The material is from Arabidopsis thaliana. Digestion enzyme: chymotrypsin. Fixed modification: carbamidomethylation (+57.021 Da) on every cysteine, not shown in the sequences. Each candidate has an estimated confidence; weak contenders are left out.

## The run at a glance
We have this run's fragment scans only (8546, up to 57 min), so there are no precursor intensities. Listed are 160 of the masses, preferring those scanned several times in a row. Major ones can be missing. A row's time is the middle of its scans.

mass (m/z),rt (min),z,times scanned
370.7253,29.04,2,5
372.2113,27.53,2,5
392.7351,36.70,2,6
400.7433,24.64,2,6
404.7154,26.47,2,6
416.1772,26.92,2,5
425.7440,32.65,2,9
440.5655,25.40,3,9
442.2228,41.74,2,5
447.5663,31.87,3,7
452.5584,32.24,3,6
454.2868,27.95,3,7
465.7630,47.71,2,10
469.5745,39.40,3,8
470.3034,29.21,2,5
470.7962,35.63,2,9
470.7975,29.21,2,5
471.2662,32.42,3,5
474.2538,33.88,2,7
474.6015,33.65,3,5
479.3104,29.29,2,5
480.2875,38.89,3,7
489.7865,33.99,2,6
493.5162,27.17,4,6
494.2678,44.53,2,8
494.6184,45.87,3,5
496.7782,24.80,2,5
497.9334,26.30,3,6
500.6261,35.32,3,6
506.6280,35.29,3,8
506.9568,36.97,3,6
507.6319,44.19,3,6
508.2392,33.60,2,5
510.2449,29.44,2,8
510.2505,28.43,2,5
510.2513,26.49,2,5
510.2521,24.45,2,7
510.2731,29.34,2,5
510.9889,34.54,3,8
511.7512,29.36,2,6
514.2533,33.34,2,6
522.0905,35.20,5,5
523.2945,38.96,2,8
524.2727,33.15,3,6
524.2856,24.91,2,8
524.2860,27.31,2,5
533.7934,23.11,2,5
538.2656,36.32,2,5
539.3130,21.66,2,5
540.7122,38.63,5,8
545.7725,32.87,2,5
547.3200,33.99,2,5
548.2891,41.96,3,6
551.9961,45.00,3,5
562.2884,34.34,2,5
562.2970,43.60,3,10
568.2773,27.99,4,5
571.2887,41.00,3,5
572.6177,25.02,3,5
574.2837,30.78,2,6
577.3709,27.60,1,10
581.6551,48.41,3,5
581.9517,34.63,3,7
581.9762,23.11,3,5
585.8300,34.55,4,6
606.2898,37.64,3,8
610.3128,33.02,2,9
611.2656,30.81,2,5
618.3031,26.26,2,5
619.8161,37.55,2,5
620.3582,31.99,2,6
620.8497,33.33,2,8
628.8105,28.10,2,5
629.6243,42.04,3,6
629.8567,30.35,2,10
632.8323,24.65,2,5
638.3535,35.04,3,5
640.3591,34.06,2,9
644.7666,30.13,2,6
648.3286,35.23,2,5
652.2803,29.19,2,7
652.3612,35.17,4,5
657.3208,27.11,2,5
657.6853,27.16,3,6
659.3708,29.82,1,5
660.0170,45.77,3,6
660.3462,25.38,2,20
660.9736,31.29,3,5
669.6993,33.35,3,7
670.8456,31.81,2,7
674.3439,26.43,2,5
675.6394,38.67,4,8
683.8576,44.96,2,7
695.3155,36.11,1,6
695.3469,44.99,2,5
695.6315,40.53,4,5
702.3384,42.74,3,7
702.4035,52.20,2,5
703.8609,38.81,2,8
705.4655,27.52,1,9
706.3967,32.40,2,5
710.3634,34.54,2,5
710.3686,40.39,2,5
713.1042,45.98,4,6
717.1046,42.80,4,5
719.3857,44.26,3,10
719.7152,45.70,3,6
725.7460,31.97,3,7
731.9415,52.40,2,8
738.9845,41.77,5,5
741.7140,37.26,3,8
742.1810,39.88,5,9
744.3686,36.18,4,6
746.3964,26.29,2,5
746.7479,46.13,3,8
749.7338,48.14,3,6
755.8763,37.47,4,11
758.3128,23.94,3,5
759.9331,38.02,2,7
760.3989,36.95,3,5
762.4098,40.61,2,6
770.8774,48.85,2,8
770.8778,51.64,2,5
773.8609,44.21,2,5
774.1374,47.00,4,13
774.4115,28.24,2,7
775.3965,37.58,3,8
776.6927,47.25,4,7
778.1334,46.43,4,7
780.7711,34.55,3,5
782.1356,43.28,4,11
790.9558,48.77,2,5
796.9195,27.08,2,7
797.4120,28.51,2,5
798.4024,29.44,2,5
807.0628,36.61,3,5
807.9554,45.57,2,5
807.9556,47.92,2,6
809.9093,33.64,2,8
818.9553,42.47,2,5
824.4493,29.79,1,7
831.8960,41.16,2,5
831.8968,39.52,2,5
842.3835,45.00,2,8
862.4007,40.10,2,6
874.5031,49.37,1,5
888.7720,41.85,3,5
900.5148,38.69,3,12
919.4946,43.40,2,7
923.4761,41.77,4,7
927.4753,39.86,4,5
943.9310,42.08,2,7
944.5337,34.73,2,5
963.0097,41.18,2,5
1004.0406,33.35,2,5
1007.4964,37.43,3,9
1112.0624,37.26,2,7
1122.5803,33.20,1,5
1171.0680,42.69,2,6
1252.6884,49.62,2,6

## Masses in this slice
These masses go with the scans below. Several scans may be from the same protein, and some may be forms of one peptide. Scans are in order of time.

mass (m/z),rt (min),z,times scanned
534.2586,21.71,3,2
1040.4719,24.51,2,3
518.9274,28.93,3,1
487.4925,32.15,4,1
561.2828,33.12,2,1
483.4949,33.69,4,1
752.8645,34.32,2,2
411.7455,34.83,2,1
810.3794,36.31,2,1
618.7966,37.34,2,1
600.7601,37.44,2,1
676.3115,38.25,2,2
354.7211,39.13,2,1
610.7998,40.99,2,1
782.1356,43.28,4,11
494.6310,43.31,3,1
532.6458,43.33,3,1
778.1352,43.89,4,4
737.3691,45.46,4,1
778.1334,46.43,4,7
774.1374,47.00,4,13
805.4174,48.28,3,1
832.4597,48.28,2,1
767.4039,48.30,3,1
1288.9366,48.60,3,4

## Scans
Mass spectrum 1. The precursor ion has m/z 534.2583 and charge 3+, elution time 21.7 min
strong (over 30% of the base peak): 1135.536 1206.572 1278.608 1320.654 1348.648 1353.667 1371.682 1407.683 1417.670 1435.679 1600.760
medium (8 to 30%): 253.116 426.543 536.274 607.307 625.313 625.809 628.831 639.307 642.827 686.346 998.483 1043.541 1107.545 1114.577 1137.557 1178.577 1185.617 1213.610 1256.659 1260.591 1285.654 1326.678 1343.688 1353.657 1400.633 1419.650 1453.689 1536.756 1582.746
Rank 1: QLM[Oxidation]RRCHHAAASF
Confidence: 98%
Not ruled out: -
Protein: Serine/threonine-protein phosphatase BSU1 (BSU1, Q9LR78)
Ion assignments: 253.116 [y2]; 639.307 [b10^2+]; 998.483 [b7]; 1107.545 [a8]; 1135.536 [b8]; 1178.577 [a9]; 1206.572 [b9]; 1213.610 [b10-CH4SO]; 1260.591 [b10-NH3]; 1320.654 [a11]; 1348.648 [b11]; 1371.682 [b12-CH4SO]; 1407.683 [a12]; 1417.670 [b12-H2O]; 1435.679 [b12]; 1600.760 [parent]

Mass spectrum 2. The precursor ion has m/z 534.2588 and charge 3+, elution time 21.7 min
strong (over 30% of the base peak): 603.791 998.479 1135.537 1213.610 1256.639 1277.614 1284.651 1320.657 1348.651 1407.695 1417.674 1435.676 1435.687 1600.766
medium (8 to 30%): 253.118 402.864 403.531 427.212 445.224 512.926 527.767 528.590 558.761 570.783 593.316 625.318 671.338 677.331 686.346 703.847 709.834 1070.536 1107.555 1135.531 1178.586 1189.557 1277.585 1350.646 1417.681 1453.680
Same precursor as scan 1 and at about the same time. Shared peaks include scan 1's b7, b8, b11, b12 and y2.
Rank 1: QLM[Oxidation]RRCHHAAASF
Confidence: 98%
Not ruled out: -
Protein: Serine/threonine-protein phosphatase BSU1 (BSU1, Q9LR78)
Ion assignments: 253.118 [y2]; 512.926 [parent-CH4SO^3+]; 603.791 [b9^2+]; 709.834 [b12-NH3^2+]; 998.479 [b7]; 1135.537 [b8]; 1189.557 [b9-NH3]; 1213.610 [b10-CH4SO]; 1277.614 [b10]; 1284.651 [b11-CH4SO]; 1320.657 [a11]; 1348.651 [b11]; 1407.695 [a12]; 1417.674 [b12-H2O]; 1435.676 [b12]; 1600.766 [parent]

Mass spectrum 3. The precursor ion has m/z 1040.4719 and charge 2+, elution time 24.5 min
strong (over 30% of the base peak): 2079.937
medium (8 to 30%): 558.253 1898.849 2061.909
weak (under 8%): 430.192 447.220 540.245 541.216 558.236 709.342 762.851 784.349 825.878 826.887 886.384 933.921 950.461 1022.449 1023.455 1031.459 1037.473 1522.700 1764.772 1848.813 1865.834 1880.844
Rank 1: VDTNQPETSASGANRQNQY
Confidence: 90%
Not ruled out: -
Protein: Serine/threonine-protein phosphatase BSU1 (BSU1, Q9LR78)
Ion assignments: 430.192 [b4]; 540.245 [b5-H2O]; 541.216 [b5-NH3]; 558.253 [b5]; 784.349 [b7]; 825.878 [y15^2+]; 950.461 [y8]; 1031.459 [parent-H2O^2+]; 1037.473 [y9]; 1522.700 [y14]; 1764.772 [y16]; 1848.813 [y17-NH3]; 1865.834 [y17]; 1880.844 [b18-H2O]; 1898.849 [b18]; 2079.937 [parent]

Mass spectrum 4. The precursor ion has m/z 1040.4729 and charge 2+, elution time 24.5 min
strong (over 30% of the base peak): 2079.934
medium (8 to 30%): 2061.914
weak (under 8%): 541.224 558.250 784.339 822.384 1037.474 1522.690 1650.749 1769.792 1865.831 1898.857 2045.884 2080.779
Same precursor as scan 3 and at about the same time. Recurring here: that scan's b5, b7, b18, y9, y14 and y17.
Rank 1: VDTNQPETSASGANRQNQY
Confidence: 90%
Not ruled out: -
Protein: Serine/threonine-protein phosphatase BSU1 (BSU1, Q9LR78)
Ion assignments: 541.224 [b5-NH3]; 558.250 [b5]; 784.339 [b7]; 822.384 [y6]; 1037.474 [y9]; 1522.690 [y14]; 1650.749 [y15]; 1865.831 [y17]; 1898.857 [b18]; 2079.934 [parent]

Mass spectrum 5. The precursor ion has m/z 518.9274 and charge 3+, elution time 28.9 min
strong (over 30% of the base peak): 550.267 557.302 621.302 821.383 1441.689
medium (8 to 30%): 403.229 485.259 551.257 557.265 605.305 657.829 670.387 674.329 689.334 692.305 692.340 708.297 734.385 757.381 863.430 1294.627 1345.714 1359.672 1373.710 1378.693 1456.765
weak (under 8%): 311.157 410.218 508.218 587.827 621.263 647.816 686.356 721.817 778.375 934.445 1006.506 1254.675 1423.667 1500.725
Rank 1: IM[Oxidation]RSTSEIAM[Oxidation]DRL
Confidence: 99%
Not ruled out: -
Protein: Serine/threonine-protein phosphatase BSU1 (BSU1, Q9LR78)
Ion assignments: 311.157 [y5^2+]; 403.229 [y3]; 550.267 [y4]; 557.302 [y5-CH4SO]; 605.305 [b5]; 621.302 [y5]; 647.816 [y11^2+]; 670.387 [y6-CH4SO]; 674.329 [b6-H2O]; 692.340 [b6]; 734.385 [y6]; 757.381 [b7-CH4SO]; 821.383 [b7]; 863.430 [y7]; 1294.627 [y11]; 1359.672 [b12-CH4SO]; 1423.667 [b12]; 1441.689 [y12]

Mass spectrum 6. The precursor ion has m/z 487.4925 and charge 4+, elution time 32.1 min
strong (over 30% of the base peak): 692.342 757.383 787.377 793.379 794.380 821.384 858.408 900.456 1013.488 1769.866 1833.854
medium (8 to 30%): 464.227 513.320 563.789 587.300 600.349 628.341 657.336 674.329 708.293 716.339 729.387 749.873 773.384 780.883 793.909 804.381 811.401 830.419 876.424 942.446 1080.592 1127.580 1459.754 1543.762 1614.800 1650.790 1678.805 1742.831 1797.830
Against scan 5, this peptide measures about 392.18 Da heavier. The peaks in common include that scan's b6 and b7. Shifted by that mass: scan 5's y4 to 942.446 (y8 here), y5 to 1013.488 (y9 here), y12 to 1833.854 (y16 here).
Rank 1: IM[Oxidation]RSTSEIAMDRLAEAH
Confidence: 90%
Not ruled out: -
Protein: Serine/threonine-protein phosphatase BSU1 (BSU1, Q9LR78)
Ion assignments: 563.789 [y10^2+]; 587.300 [b5-H2O]; 628.341 [b6-CH4SO]; 674.329 [b6-H2O]; 692.342 [b6]; 757.383 [b7-CH4SO]; 794.380 [y7-NH3]; 811.401 [y7]; 821.384 [b7]; 942.446 [y8]; 1013.488 [y9]; 1769.866 [y16-CH4SO]; 1833.854 [y16]

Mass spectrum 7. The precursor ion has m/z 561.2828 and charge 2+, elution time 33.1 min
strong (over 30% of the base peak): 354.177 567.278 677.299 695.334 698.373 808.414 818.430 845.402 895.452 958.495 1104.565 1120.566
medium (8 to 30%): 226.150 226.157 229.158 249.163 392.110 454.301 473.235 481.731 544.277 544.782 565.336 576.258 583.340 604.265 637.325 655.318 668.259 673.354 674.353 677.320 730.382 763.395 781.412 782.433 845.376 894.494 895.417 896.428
Rank 1: YLM[Oxidation]DEPKPL
Confidence: 99%
Not ruled out: -
Protein: Serine/threonine-protein phosphatase BSU1 (BSU1, Q9LR78)
Ion assignments: 229.158 [y2]; 249.163 [a2]; 392.110 [int(M[Oxidation]DE)]; 454.301 [y4]; 565.336 [y5-H2O]; 583.340 [y5]; 604.265 [b5-CH4SO]; 668.259 [b5]; 698.373 [y6]; 781.412 [y7-CH4SO]; 845.402 [y7]; 894.494 [y8-CH4SO]; 958.495 [y8]

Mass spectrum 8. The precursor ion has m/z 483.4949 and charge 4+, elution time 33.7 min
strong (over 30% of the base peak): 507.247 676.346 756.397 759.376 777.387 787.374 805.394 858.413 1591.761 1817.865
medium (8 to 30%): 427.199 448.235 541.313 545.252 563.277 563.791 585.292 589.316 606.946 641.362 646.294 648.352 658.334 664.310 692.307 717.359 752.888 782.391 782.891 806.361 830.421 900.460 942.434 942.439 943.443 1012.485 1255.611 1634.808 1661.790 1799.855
Against scan 6, this peptide measures about 15.99 Da lighter. The peaks in common include that scan's y8 and y10^2+. Shifted by that mass: that scan's b6 to 676.346, b7 to 805.394, y16 to 1817.865.
Rank 1: IMRSTSEIAMDRLAEAH
Confidence: 90%
Not ruled out: -
Protein: Serine/threonine-protein phosphatase BSU1 (BSU1, Q9LR78)
Ion assignments: 427.199 [y4]; 507.247 [y9^2+]; 563.791 [y10^2+]; 589.316 [b5]; 648.352 [a6]; 658.334 [b6-H2O]; 676.346 [b6]; 752.888 [b13^2+]; 787.374 [b7-H2O]; 805.394 [b7]; 900.460 [b8-H2O]; 942.439 [y8]; 1255.611 [y11]; 1799.855 [y16-H2O]; 1817.865 [y16]

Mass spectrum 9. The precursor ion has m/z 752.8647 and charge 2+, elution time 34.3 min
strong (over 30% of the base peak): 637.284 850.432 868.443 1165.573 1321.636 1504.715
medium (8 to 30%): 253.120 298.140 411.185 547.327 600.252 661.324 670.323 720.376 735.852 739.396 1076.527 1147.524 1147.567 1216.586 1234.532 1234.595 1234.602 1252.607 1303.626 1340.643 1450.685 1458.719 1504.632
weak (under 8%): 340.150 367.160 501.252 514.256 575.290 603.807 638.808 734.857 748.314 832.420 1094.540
Rank 1: EPKPLSSEPEASSF
Confidence: 90%
Not ruled out: -
Protein: Serine/threonine-protein phosphatase BSU1 (BSU1, Q9LR78)
Ion assignments: 253.120 [y2]; 298.140 [int(PEA)]; 340.150 [y3]; 411.185 [y4]; 547.327 [b5-H2O]; 637.284 [y6]; 661.324 [b13-H2O^2+]; 670.323 [b13^2+]; 739.396 [b7]; 748.314 [y7-H2O]; 850.432 [b8-H2O]; 868.443 [b8]; 1076.527 [b10-H2O]; 1094.540 [b10]; 1147.567 [b11-H2O]; 1165.573 [b11]; 1234.595 [b12-H2O]; 1252.607 [b12]; 1321.636 [b13-H2O]; 1504.715 [parent]

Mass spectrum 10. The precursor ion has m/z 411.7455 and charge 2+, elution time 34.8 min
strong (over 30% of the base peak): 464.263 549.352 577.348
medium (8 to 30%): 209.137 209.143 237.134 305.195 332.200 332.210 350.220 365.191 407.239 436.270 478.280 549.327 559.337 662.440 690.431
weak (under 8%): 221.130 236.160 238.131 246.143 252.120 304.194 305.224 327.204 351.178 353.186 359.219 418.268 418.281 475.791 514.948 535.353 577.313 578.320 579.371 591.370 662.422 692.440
Rank 1: HVIGGILN
Confidence: 99%
Not ruled out: -
Protein: Serine/threonine-protein phosphatase BSU1 (BSU1, Q9LR78)
Ion assignments: 209.137 [a2]; 237.134 [b2]; 246.143 [y2]; 327.204 [int(VIGG)]; 332.210 [b3-H2O]; 350.220 [b3]; 407.239 [b4]; 436.270 [a5]; 464.263 [b5]; 549.352 [a6]; 559.337 [b6-H2O]; 577.348 [b6]; 662.440 [a7]; 690.431 [b7]

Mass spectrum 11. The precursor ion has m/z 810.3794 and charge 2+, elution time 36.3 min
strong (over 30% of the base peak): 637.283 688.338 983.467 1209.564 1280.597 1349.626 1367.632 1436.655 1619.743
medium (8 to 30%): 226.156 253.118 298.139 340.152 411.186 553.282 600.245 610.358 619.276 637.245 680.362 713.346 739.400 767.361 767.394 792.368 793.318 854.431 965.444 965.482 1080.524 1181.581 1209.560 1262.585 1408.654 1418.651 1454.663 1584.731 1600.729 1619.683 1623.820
Compared with scan 9, the neutral mass is about 115.03 Da heavier. The peaks in common include scan 9's y2, y3, y4 and y6. Shifted by that mass: scan 9's b7 to 854.431 (b8 here), b8 to 983.467 (b9 here), b10 to 1209.564 (b11 here), b11 to 1280.597 (b12 here), b12 to 1367.632 (b13 here).
Rank 1: DEPKPLSSEPEASSF
Confidence: 99%
Not ruled out: -
Protein: Serine/threonine-protein phosphatase BSU1 (BSU1, Q9LR78)
Ion assignments: 226.156 [int(PK)]; 253.118 [y2]; 298.139 [int(PEA)]; 340.152 [y3]; 411.186 [y4]; 610.358 [int(PKPLSS)]; 619.276 [y6-H2O]; 637.283 [y6]; 680.362 [b6]; 688.338 [y13^2+]; 739.400 [a7]; 767.394 [b7]; 854.431 [b8]; 983.467 [b9]; 1080.524 [b10]; 1209.564 [b11]; 1262.585 [b12-H2O]; 1280.597 [b12]; 1349.626 [b13-H2O]; 1367.632 [b13]; 1436.655 [b14-H2O]; 1454.663 [b14]; 1619.743 [parent]

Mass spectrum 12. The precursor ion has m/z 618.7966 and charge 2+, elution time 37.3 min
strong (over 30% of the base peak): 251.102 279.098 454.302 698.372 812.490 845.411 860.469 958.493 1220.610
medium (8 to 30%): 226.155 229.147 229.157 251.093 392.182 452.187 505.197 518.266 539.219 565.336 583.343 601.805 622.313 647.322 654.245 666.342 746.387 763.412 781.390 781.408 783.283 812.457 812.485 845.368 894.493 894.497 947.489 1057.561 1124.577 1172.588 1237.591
Relative to scan 7, the neutral mass is about 115.03 Da heavier. Recurring here: that scan's y2, y4, y5, y6, y7 and y8. Moved by the same mass: scan 7's b5 to 783.283 (b6 here).
Rank 1: DYLM[Oxidation]DEPKPL
Confidence: 99%
Not ruled out: -
Protein: Serine/threonine-protein phosphatase BSU1 (BSU1, Q9LR78)
Ion assignments: 226.155 [int(PK)]; 229.157 [y2]; 251.102 [a2]; 279.098 [b2]; 392.182 [b3]; 454.302 [y4]; 505.197 [int(LM[Oxidation]DE)]; 539.219 [b4]; 565.336 [y5-H2O]; 583.343 [y5]; 654.245 [b5]; 698.372 [y6]; 781.408 [y7-CH4SO]; 783.283 [b6]; 845.411 [y7]; 894.493 [y8-CH4SO]; 958.493 [y8]; 1057.561 [y9-CH4SO]

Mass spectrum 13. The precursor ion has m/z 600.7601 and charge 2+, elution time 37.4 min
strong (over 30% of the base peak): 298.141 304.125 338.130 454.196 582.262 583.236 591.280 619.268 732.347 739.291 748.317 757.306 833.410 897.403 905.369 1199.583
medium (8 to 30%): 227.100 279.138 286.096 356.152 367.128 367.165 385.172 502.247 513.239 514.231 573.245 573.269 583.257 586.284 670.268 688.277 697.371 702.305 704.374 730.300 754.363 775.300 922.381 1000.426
Rank 1: SSEPEASSFIM[Oxidation]
Confidence: 90%
Not ruled out: -
Protein: Serine/threonine-protein phosphatase BSU1 (BSU1, Q9LR78)
Ion assignments: 279.138 [y2]; 298.141 [int(PEA)]; 385.172 [int(PEAS)]; 513.239 [y4]; 582.262 [y5-H2O]; 583.236 [b6-H2O]; 670.268 [b7-H2O]; 688.277 [b7]; 757.306 [b8-H2O]; 833.410 [y8-CH4SO]; 897.403 [y8]; 922.381 [b9]

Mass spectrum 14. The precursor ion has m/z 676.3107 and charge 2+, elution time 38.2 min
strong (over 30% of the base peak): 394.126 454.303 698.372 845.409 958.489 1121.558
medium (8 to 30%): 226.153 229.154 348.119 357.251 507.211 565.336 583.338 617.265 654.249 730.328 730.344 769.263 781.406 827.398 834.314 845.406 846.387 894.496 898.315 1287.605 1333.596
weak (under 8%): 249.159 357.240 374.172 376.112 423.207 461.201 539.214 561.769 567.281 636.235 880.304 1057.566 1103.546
Compared with scan 12, this peptide measures about 115.03 Da heavier. Recurring here: that scan's y2, y4, y5, y6, y7 and y8. Moved by the same mass: that scan's b2 to 394.126 (b3 here), b3 to 507.211 (b4 here), b4 to 654.249 (b5 here), b5 to 769.263 (b6 here), b6 to 898.315 (b7 here).
Rank 1: DDYLM[Oxidation]DEPKPL
Confidence: 99%
Not ruled out: -
Protein: Serine/threonine-protein phosphatase BSU1 (BSU1, Q9LR78)
Ion assignments: 226.153 [int(PK)]; 229.154 [y2]; 357.251 [y3]; 376.112 [b3-H2O]; 394.126 [b3]; 423.207 [y7^2+]; 454.303 [y4]; 507.211 [b4]; 565.336 [y5-H2O]; 583.338 [y5]; 636.235 [b5-H2O]; 654.249 [b5]; 698.372 [y6]; 769.263 [b6]; 781.406 [y7-CH4SO]; 827.398 [y7-H2O]; 834.314 [b7-CH4SO]; 845.409 [y7]; 880.304 [b7-H2O]; 894.496 [y8-CH4SO]; 898.315 [b7]; 958.489 [y8]; 1103.546 [y9-H2O]; 1121.558 [y9]

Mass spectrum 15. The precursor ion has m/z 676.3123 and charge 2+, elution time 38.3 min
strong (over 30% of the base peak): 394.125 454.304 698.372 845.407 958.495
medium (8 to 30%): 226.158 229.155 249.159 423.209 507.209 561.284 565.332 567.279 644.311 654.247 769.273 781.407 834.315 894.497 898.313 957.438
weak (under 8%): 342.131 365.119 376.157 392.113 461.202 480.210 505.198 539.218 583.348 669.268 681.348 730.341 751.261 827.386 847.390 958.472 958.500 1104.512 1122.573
Same precursor as scan 14 and at about the same time. Shared peaks include scan 14's b7, y2, y4, y5, y6, y7, y7^2+ and y8.
Rank 1: DDYLM[Oxidation]DEPKPL
Confidence: 99%
Not ruled out: -
Protein: Serine/threonine-protein phosphatase BSU1 (BSU1, Q9LR78)
Ion assignments: 226.158 [int(PK)]; 229.155 [y2]; 342.131 [int(DEP)]; 376.157 [int(LM[Oxidation]D)]; 392.113 [int(M[Oxidation]DE)]; 394.125 [b3]; 423.209 [y7^2+]; 454.304 [y4]; 505.198 [int(LM[Oxidation]DE)]; 507.209 [b4]; 539.218 [int(DYLM[Oxidation])]; 561.284 [y9^2+]; 565.332 [y5-H2O]; 583.348 [y5]; 644.311 [parent-CH4SO^2+]; 654.247 [b5]; 681.348 [y6-NH3]; 698.372 [y6]; 751.261 [b6-H2O]; 769.273 [b6]; 781.407 [y7-CH4SO]; 834.315 [b7-CH4SO]; 845.407 [y7]; 894.497 [y8-CH4SO]; 898.313 [b7]; 958.495 [y8]

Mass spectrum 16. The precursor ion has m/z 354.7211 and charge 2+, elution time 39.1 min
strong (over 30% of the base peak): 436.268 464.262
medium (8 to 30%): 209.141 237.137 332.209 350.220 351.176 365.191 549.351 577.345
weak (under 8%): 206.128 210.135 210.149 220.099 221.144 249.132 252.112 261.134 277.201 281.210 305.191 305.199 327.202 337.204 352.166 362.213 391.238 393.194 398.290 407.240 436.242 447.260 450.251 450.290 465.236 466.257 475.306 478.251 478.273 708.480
Compared with scan 10, this peptide measures about 114.05 Da lighter. Shared peaks include scan 10's b2, b3, b4, b5 and b6.
Rank 1: HVIGGIL
Confidence: 90%
Not ruled out: -
Protein: Serine/threonine-protein phosphatase BSU1 (BSU1, Q9LR78)
Ion assignments: 209.141 [a2]; 237.137 [b2]; 327.202 [int(VIGG)]; 332.209 [b3-H2O]; 350.220 [b3]; 407.240 [b4]; 436.268 [a5]; 464.262 [b5]; 549.351 [a6]; 577.345 [b6]

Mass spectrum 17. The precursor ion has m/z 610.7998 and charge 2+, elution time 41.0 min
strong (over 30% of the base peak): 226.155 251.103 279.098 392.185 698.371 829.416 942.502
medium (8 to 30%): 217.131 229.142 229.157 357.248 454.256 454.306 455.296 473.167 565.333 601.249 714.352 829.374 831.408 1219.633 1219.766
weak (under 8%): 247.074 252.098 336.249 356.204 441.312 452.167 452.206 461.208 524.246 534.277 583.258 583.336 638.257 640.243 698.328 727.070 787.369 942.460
Relative to scan 12, the neutral mass is about 15.99 Da lighter. The peaks in common include scan 12's b2, b3, y2, y4, y5 and y6. Moved by the same mass: that scan's b5 to 638.257, y7 to 829.416, y8 to 942.502.
Rank 1: DYLMDEPKPL
Confidence: 99%
Not ruled out: -
Protein: Serine/threonine-protein phosphatase BSU1 (BSU1, Q9LR78)
Ion assignments: 226.155 [int(PK)]; 229.157 [y2]; 247.074 [int(MD)]; 251.103 [a2]; 279.098 [b2]; 357.248 [y3]; 392.185 [b3]; 454.306 [y4]; 565.333 [y5-H2O]; 583.336 [y5]; 638.257 [b5]; 698.371 [y6]; 829.416 [y7]; 942.502 [y8]

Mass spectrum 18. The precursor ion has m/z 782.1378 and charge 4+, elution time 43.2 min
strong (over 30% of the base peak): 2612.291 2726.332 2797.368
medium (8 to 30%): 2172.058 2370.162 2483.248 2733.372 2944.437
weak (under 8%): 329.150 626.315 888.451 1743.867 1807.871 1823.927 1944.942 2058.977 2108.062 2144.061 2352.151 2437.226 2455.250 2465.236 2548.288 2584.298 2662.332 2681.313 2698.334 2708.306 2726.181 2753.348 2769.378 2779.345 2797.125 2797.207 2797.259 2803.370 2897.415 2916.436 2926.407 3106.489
Rank 1: IM[Oxidation]RSTSEIAM[Oxidation]DRLAEAHNLPTIENAFY
Confidence: 90%
Not ruled out: -
Protein: Serine/threonine-protein phosphatase BSU1 (BSU1, Q9LR78)
Ion assignments: 329.150 [y2]; 626.315 [int(PTIENA)]; 1743.867 [b16-CH4SO]; 1807.871 [b16]; 1944.942 [b17]; 2058.977 [b18]; 2108.062 [b19-CH4SO]; 2144.061 [a19]; 2172.058 [b19]; 2352.151 [b21-H2O]; 2370.162 [b21]; 2455.250 [a22]; 2465.236 [b22-H2O]; 2483.248 [b22]; 2548.288 [b23-CH4SO]; 2584.298 [a23]; 2612.291 [b23]; 2662.332 [b24-CH4SO]; 2698.334 [a24]; 2708.306 [b24-H2O]; 2726.332 [b24]; 2733.372 [b25-CH4SO]; 2769.378 [a25]; 2779.345 [b25-H2O]; 2797.368 [b25]; 2916.436 [a26]; 2926.407 [b26-H2O]; 2944.437 [b26]

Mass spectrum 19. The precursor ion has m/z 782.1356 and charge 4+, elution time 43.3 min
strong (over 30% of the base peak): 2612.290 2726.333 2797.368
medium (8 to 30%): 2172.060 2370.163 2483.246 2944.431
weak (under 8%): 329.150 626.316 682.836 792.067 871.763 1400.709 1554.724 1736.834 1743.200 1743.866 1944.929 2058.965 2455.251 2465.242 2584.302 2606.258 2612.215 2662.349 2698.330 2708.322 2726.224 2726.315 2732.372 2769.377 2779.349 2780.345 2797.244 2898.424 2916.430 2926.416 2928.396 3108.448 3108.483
Same precursor as scan 18 and at about the same time. Recurring here: scan 18's b19, b21, b22, b23, b24, b25, b26 and y2.
Rank 1: IM[Oxidation]RSTSEIAM[Oxidation]DRLAEAHNLPTIENAFY
Confidence: 90%
Not ruled out: -
Protein: Serine/threonine-protein phosphatase BSU1 (BSU1, Q9LR78)
Ion assignments: 329.150 [y2]; 626.316 [int(PTIENA)]; 1736.834 [b15]; 1743.866 [b16-CH4SO]; 1944.929 [b17]; 2058.965 [b18]; 2172.060 [b19]; 2370.163 [b21]; 2455.251 [a22]; 2465.242 [b22-H2O]; 2483.246 [b22]; 2584.302 [a23]; 2612.290 [b23]; 2698.330 [a24]; 2708.322 [b24-H2O]; 2726.315 [b24]; 2769.377 [a25]; 2779.349 [b25-H2O]; 2780.345 [b25-NH3]; 2797.368 [b25]; 2916.430 [a26]; 2926.416 [b26-H2O]; 2944.431 [b26]

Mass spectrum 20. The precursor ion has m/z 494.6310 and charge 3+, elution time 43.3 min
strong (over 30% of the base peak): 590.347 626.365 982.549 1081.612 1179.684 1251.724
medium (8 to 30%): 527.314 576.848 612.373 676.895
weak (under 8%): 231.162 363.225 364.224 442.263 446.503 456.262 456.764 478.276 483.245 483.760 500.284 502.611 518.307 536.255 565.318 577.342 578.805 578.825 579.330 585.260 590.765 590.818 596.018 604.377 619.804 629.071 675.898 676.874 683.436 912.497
Rank 1: RARLIDGEAVVAVL
Confidence: 90%
Not ruled out: -
Protein: Serine/threonine-protein phosphatase BSU1 (BSU1, Q9LR78)
Ion assignments: 363.225 [b6^2+]; 456.262 [b8^2+]; 626.365 [b12^2+]; 675.898 [b13^2+]; 982.549 [b9]; 1081.612 [b10]; 1251.724 [b12]

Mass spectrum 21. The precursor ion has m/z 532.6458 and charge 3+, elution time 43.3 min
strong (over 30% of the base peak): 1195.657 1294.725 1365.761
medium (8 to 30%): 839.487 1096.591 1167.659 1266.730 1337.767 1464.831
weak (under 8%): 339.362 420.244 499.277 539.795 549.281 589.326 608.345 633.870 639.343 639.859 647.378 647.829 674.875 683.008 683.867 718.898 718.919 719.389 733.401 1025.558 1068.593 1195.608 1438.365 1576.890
Compared with scan 20, this peptide measures about 114.04 Da heavier. Moved by the same mass, divided by the ion's charge: that scan's b6^2+ to 420.244 (b7^2+ here), b9 to 1096.591 (b10 here), b10 to 1195.657 (b11 here), b12 to 1365.761 (b13 here).
Rank 1: NRARLIDGEAVVAVL
Confidence: 85%
Not ruled out: -
Protein: Serine/threonine-protein phosphatase BSU1 (BSU1, Q9LR78)
Ion assignments: 420.244 [b7^2+]; 539.795 [b10-H2O^2+]; 589.326 [b11-H2O^2+]; 674.875 [b13-NH3^2+]; 839.487 [b7]; 1025.558 [b9]; 1068.593 [a10]; 1096.591 [b10]; 1167.659 [a11]; 1195.657 [b11]; 1266.730 [a12]; 1294.725 [b12]; 1337.767 [a13]; 1365.761 [b13]; 1464.831 [b14]

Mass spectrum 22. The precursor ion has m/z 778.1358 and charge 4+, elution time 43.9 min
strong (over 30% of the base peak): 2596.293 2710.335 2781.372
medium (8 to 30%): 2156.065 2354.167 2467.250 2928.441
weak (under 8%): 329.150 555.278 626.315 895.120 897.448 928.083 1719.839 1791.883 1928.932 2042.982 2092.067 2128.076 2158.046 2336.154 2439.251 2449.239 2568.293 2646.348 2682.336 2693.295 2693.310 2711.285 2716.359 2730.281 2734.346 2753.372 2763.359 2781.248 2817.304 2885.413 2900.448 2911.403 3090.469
Relative to scan 19, the neutral mass is about 16.00 Da lighter. The peaks in common include that scan's y2. Moved by the same mass: scan 19's b17 to 1928.932, b18 to 2042.982, b19 to 2156.065, b21 to 2354.167, b22 to 2467.250.
Rank 1: IM[Oxidation]RSTSEIAMDRLAEAHNLPTIENAFY
Confidence: 50%
Not ruled out: IMRSTSEIAM[Oxidation]DRLAEAHNLPTIENAFY (40%)
The peaks do not settle the modification site.
Protein: Serine/threonine-protein phosphatase BSU1 (BSU1, Q9LR78)
Ion assignments (best match): 329.150 [y2]; 555.278 [int(PTIEN)]; 626.315 [int(PTIENA)]; 1791.883 [b16]; 1928.932 [b17]; 2042.982 [b18]; 2092.067 [b19-CH4SO]; 2128.076 [a19]; 2156.065 [b19]; 2158.046 [y19-H2O]; 2336.154 [b21-H2O]; 2354.167 [b21]; 2439.251 [a22]; 2449.239 [b22-H2O]; 2467.250 [b22]; 2568.293 [a23]; 2596.293 [b23]; 2646.348 [b24-CH4SO]; 2682.336 [a24]; 2693.295 [y24]; 2710.335 [b24]; 2753.372 [a25]; 2763.359 [b25-H2O]; 2781.372 [b25]; 2900.448 [a26]; 2911.403 [b26-NH3]; 2928.441 [b26]

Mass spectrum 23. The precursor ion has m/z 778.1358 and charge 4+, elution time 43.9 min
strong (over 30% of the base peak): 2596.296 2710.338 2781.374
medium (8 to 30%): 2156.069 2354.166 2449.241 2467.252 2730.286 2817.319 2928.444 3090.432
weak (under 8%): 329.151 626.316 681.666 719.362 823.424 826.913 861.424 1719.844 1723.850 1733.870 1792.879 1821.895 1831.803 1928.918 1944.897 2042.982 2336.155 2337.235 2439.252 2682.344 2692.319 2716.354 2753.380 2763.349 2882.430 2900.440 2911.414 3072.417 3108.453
Against scan 19, the neutral mass is about 16.00 Da lighter. Recurring here: that scan's y2. Moved by the same mass: scan 19's b18 to 2042.982, b19 to 2156.069, b21 to 2354.166, b22 to 2467.252, b23 to 2596.296.
Rank 1: IMRSTSEIAM[Oxidation]DRLAEAHNLPTIENAFY
Confidence: 55%
Not ruled out: IM[Oxidation]RSTSEIAMDRLAEAHNLPTIENAFY (35%)
The peaks do not settle the modification site.
Protein: Serine/threonine-protein phosphatase BSU1 (BSU1, Q9LR78)
Ion assignments (best match): 329.151 [y2]; 626.316 [int(PTIENA)]; 681.666 [b18^3+]; 719.362 [b19^3+]; 2042.982 [b18]; 2156.069 [b19]; 2336.155 [b21-H2O]; 2354.166 [b21]; 2439.252 [a22]; 2449.241 [b22-H2O]; 2467.252 [b22]; 2596.296 [b23]; 2682.344 [a24]; 2692.319 [b24-H2O]; 2710.338 [b24]; 2753.380 [a25]; 2763.349 [b25-H2O]; 2781.374 [b25]; 2900.440 [a26]; 2911.414 [b26-NH3]; 2928.444 [b26]

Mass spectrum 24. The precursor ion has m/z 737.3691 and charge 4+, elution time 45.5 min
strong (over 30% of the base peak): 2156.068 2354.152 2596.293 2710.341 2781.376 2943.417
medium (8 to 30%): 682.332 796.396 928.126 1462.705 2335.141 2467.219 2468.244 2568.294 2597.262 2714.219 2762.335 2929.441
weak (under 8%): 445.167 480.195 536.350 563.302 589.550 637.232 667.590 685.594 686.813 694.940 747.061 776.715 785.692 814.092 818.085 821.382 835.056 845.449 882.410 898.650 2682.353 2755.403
Rank 1: IM[Oxidation]RSTSEIAMDRLAEAHNLPTIENAF
Confidence: 85%
Not ruled out: IMRSTSEIAM[Oxidation]DRLAEAHNLPTIENAF (5%)
The peaks do not settle the modification site.
Protein: Serine/threonine-protein phosphatase BSU1 (BSU1, Q9LR78)
Ion assignments (best match): 796.396 [b14^2+]; 821.382 [b7]; 2156.068 [b19]; 2354.152 [b21]; 2467.219 [b22]; 2568.294 [a23]; 2596.293 [b23]; 2682.353 [a24]; 2710.341 [b24]; 2781.376 [b25]

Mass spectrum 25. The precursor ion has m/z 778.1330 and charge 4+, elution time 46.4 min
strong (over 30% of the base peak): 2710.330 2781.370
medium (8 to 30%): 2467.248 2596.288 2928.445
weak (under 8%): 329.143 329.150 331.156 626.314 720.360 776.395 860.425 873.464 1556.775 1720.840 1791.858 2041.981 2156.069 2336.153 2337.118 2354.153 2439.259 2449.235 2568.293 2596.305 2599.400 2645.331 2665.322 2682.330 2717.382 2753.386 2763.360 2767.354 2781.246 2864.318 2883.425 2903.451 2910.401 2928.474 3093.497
Relative to scan 19, this peptide measures about 16.01 Da lighter. Shared peaks include that scan's y2. Shifted by that mass: scan 19's b15 to 1720.840, b19 to 2156.069, b21 to 2354.153, b22 to 2467.248, b23 to 2596.288.
Rank 1: IMRSTSEIAM[Oxidation]DRLAEAHNLPTIENAFY
Confidence: 55%
Not ruled out: IM[Oxidation]RSTSEIAMDRLAEAHNLPTIENAFY (35%)
The peaks do not settle the modification site.
Protein: Serine/threonine-protein phosphatase BSU1 (BSU1, Q9LR78)
Ion assignments (best match): 329.150 [y2]; 626.314 [int(PTIENA)]; 1720.840 [b15]; 2156.069 [b19]; 2336.153 [b21-H2O]; 2337.118 [b21-NH3]; 2354.153 [b21]; 2439.259 [a22]; 2449.235 [b22-H2O]; 2467.248 [b22]; 2568.293 [a23]; 2596.288 [b23]; 2682.330 [a24]; 2710.330 [b24]; 2717.382 [b25-CH4SO]; 2753.386 [a25]; 2763.360 [b25-H2O]; 2781.370 [b25]; 2928.445 [b26]

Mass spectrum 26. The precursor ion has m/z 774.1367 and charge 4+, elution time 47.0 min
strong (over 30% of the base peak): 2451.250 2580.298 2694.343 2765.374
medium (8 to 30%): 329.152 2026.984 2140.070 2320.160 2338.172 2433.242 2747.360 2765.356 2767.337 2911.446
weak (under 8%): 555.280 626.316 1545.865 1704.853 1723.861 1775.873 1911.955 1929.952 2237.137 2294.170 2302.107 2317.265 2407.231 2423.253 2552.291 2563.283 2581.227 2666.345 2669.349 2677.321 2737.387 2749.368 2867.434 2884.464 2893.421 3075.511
Relative to scan 19, the neutral mass is about 32.00 Da lighter. The peaks in common include scan 19's y2. Shifted by that mass: that scan's b15 to 1704.853, b18 to 2026.984, b19 to 2140.070, b21 to 2338.172, b22 to 2451.250.
Rank 1: IMRSTSEIAMDRLAEAHNLPTIENAFY
Confidence: 90%
Not ruled out: -
Protein: Serine/threonine-protein phosphatase BSU1 (BSU1, Q9LR78)
Ion assignments: 329.152 [y2]; 555.280 [int(PTIEN)]; 626.316 [int(PTIENA)]; 1704.853 [b15]; 1775.873 [b16]; 2026.984 [b18]; 2140.070 [b19]; 2237.137 [b20]; 2320.160 [b21-H2O]; 2338.172 [b21]; 2423.253 [a22]; 2433.242 [b22-H2O]; 2451.250 [b22]; 2552.291 [a23]; 2563.283 [b23-NH3]; 2580.298 [b23]; 2666.345 [a24]; 2677.321 [b24-NH3]; 2694.343 [b24]; 2737.387 [a25]; 2747.360 [b25-H2O]; 2765.374 [b25]

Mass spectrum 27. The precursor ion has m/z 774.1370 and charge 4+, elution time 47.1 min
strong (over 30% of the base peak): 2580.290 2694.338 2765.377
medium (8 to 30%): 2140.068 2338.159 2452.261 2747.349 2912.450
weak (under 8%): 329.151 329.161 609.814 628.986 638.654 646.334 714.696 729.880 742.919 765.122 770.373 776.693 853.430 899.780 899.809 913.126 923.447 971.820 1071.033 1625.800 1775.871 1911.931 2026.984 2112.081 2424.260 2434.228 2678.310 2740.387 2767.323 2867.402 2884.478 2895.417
Same precursor as scan 26 and at about the same time. Recurring here: that scan's b16, b18, b19, b21, b23, b24, b25 and y2.
Rank 1: IMRSTSEIAMDRLAEAHNLPTIENAFY
Confidence: 90%
Not ruled out: -
Protein: Serine/threonine-protein phosphatase BSU1 (BSU1, Q9LR78)
Ion assignments: 329.151 [y2]; 1775.871 [b16]; 2026.984 [b18]; 2112.081 [a19]; 2140.068 [b19]; 2338.159 [b21]; 2434.228 [b22-NH3]; 2580.290 [b23]; 2694.338 [b24]; 2747.349 [b25-H2O]; 2765.377 [b25]; 2895.417 [b26-NH3]; 2912.450 [b26]

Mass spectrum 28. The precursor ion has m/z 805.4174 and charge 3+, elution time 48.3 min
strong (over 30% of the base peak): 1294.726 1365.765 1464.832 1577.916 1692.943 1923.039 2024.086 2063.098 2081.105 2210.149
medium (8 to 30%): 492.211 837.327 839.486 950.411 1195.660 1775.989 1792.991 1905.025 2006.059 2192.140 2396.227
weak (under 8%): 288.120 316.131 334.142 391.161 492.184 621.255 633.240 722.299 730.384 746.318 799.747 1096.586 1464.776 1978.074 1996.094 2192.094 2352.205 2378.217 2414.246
Compared with scan 21, the neutral mass is about 818.31 Da heavier. The peaks in common include that scan's b7, b10, b11, b12, b13 and b14.
Rank 1: NRARLIDGEAVVAVLDTETGEW
Confidence: 99%
Not ruled out: -
Protein: Serine/threonine-protein phosphatase BSU1 (BSU1, Q9LR78)
Ion assignments: 288.120 [int(ETG)]; 316.131 [y2-H2O]; 334.142 [y2]; 391.161 [y3]; 492.211 [y4]; 621.255 [y5]; 722.299 [y6]; 799.747 [parent-NH3^3+]; 837.327 [y7]; 839.486 [b7]; 950.411 [y8]; 1096.586 [b10]; 1195.660 [b11]; 1294.726 [b12]; 1365.765 [b13]; 1464.832 [b14]; 1577.916 [b15]; 1692.943 [b16]; 1775.989 [b17-H2O]; 1905.025 [b18-H2O]; 1923.039 [b18]; 1996.094 [a19]; 2006.059 [b19-H2O]; 2024.086 [b19]; 2063.098 [b20-H2O]; 2081.105 [b20]; 2192.140 [b21-H2O]; 2210.149 [b21]; 2414.246 [parent]

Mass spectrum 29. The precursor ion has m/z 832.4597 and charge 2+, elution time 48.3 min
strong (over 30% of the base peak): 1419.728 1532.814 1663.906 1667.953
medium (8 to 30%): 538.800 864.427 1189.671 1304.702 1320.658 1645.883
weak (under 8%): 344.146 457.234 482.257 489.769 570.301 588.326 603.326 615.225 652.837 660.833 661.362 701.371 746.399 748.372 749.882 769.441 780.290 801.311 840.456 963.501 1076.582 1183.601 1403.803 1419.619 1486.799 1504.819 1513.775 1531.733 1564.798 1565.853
Rank 1: VHGGIREDVLLDDLL
Confidence: 99%
Not ruled out: -
Protein: Serine/threonine-protein phosphatase BSU1 (BSU1, Q9LR78)
Ion assignments: 344.146 [int(EDV)]; 457.234 [y4-H2O]; 482.257 [b9^2+]; 538.800 [b10^2+]; 588.326 [y5]; 701.371 [b13-H2O^2+]; 864.427 [b8]; 963.501 [b9]; 1076.582 [b10]; 1189.671 [b11]; 1304.702 [b12]; 1419.728 [b13]; 1504.819 [a14]; 1532.814 [b14]; 1663.906 [parent]

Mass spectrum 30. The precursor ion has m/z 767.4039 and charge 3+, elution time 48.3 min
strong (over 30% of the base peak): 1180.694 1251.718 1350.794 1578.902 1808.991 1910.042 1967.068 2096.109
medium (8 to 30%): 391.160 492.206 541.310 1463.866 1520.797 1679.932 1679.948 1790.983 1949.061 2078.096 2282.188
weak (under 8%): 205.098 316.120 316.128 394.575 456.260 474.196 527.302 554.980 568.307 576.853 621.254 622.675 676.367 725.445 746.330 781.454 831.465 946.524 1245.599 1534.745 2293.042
Relative to scan 28, this peptide measures about 114.04 Da lighter. The peaks in common include scan 28's y3, y4 and y5. Moved by the same mass: that scan's b7 to 725.445 (b6 here), b12 to 1180.694 (b11 here), b13 to 1251.718 (b12 here), b14 to 1350.794 (b13 here), b15 to 1463.866 (b14 here).
Rank 1: RARLIDGEAVVAVLDTETGEW
Confidence: 99%
Not ruled out: -
Protein: Serine/threonine-protein phosphatase BSU1 (BSU1, Q9LR78)
Ion assignments: 205.098 [y1]; 316.128 [y2-H2O]; 391.160 [y3]; 456.260 [b8^2+]; 474.196 [y4-H2O]; 492.206 [y4]; 541.310 [b10^2+]; 621.254 [y5]; 725.445 [b6]; 781.454 [b15-NH3^2+]; 831.465 [b16-H2O^2+]; 946.524 [b18-H2O^2+]; 1180.694 [b11]; 1251.718 [b12]; 1350.794 [b13]; 1463.866 [b14]; 1578.902 [b15]; 1679.948 [b16]; 1790.983 [b17-H2O]; 1808.991 [b17]; 1910.042 [b18]; 1949.061 [b19-H2O]; 1967.068 [b19]; 2078.096 [b20-H2O]; 2096.109 [b20]

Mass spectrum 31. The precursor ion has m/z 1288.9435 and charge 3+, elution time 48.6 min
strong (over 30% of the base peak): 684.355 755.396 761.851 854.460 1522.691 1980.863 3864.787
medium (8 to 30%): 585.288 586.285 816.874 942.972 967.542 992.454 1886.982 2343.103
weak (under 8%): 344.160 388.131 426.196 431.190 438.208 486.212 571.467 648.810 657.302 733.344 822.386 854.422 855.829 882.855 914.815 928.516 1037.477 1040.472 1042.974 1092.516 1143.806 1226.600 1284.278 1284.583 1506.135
Compared with scan 4, the neutral mass is about 1784.88 Da heavier. Shared peaks include that scan's y6, y9 and y14. Moved by the same mass: that scan's b5 to 2343.103 (b22 here).
Rank 1: IDGEAVVAVLDTETGEWVDTNQPETSASGANRQNQY
Confidence: 90%
Not ruled out: -
Protein: Serine/threonine-protein phosphatase BSU1 (BSU1, Q9LR78)
Ion assignments: 344.160 [int(TNQ)]; 585.288 [b6]; 684.355 [b7]; 755.396 [b8]; 761.851 [y14^2+]; 816.874 [y15-H2O^2+]; 822.386 [y6]; 854.460 [b9]; 967.542 [b10]; 1037.477 [y9]; 1040.472 [y19^2+]; 1522.691 [y14]; 1980.863 [y18]; 2343.103 [b22]; 3864.787 [parent]

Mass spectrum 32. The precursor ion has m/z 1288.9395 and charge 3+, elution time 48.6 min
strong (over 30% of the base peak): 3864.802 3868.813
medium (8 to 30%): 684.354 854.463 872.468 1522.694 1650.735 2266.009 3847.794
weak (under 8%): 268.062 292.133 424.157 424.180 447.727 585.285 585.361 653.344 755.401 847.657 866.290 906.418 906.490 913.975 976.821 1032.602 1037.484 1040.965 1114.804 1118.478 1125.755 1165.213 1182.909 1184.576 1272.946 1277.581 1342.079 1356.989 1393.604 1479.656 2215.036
The same precursor as scan 31 and at about the same time. The peaks in common include that scan's b6, b7, b8, b9, y9 and y14.
Rank 1: IDGEAVVAVLDTETGEWVDTNQPETSASGANRQNQY
Confidence: 90%
Not ruled out: -
Protein: Serine/threonine-protein phosphatase BSU1 (BSU1, Q9LR78)
Ion assignments: 424.180 [y3]; 585.285 [b6]; 684.354 [b7]; 755.401 [b8]; 854.463 [b9]; 1037.484 [y9]; 1522.694 [y14]; 1650.735 [y15]; 2215.036 [b21]; 2266.009 [y20]

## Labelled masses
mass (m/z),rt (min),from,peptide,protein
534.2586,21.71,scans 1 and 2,QLM[Oxidation]RRCHHAAASF,BSU1
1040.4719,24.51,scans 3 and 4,VDTNQPETSASGANRQNQY,BSU1
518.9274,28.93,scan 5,IM[Oxidation]RSTSEIAM[Oxidation]DRL,BSU1
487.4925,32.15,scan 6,IM[Oxidation]RSTSEIAMDRLAEAH,BSU1
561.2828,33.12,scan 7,YLM[Oxidation]DEPKPL,BSU1
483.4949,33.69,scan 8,IMRSTSEIAMDRLAEAH,BSU1
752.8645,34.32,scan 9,EPKPLSSEPEASSF,BSU1
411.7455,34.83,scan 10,HVIGGILN,BSU1
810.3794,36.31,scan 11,DEPKPLSSEPEASSF,BSU1
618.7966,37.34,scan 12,DYLM[Oxidation]DEPKPL,BSU1
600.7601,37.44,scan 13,SSEPEASSFIM[Oxidation],BSU1
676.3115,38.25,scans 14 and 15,DDYLM[Oxidation]DEPKPL,BSU1
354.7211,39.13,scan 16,HVIGGIL,BSU1
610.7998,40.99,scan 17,DYLMDEPKPL,BSU1
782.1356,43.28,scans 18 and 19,IM[Oxidation]RSTSEIAM[Oxidation]DRLAEAHNLPTIENAFY,BSU1
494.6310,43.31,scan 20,RARLIDGEAVVAVL,BSU1
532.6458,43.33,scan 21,NRARLIDGEAVVAVL,BSU1
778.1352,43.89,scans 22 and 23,IMRSTSEIAM[Oxidation]DRLAEAHNLPTIENAFY (site uncertain),BSU1
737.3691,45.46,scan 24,IM[Oxidation]RSTSEIAMDRLAEAHNLPTIENAF (site uncertain),BSU1
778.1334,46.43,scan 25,IMRSTSEIAM[Oxidation]DRLAEAHNLPTIENAFY (site uncertain),BSU1
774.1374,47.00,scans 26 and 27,IMRSTSEIAMDRLAEAHNLPTIENAFY,BSU1
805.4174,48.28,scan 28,NRARLIDGEAVVAVLDTETGEW,BSU1
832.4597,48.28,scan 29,VHGGIREDVLLDDLL,BSU1
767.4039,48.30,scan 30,RARLIDGEAVVAVLDTETGEW,BSU1
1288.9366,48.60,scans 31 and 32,IDGEAVVAVLDTETGEWVDTNQPETSASGANRQNQY,BSU1

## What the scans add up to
- Scans 1, 2, 3, 4, 5, 6, 7, 8, 9, 10, 11, 12, 13, 14, 15, 16, 17, 18, 19, 20, 21, 22, 23, 24, 25, 26, 27, 28, 29, 30, 31 and 32: 20 peptides of Serine/threonine-protein phosphatase BSU1 (BSU1, Q9LR78). These scans cover residues 266-326, 332-346 and 370-416 of its 793 residues.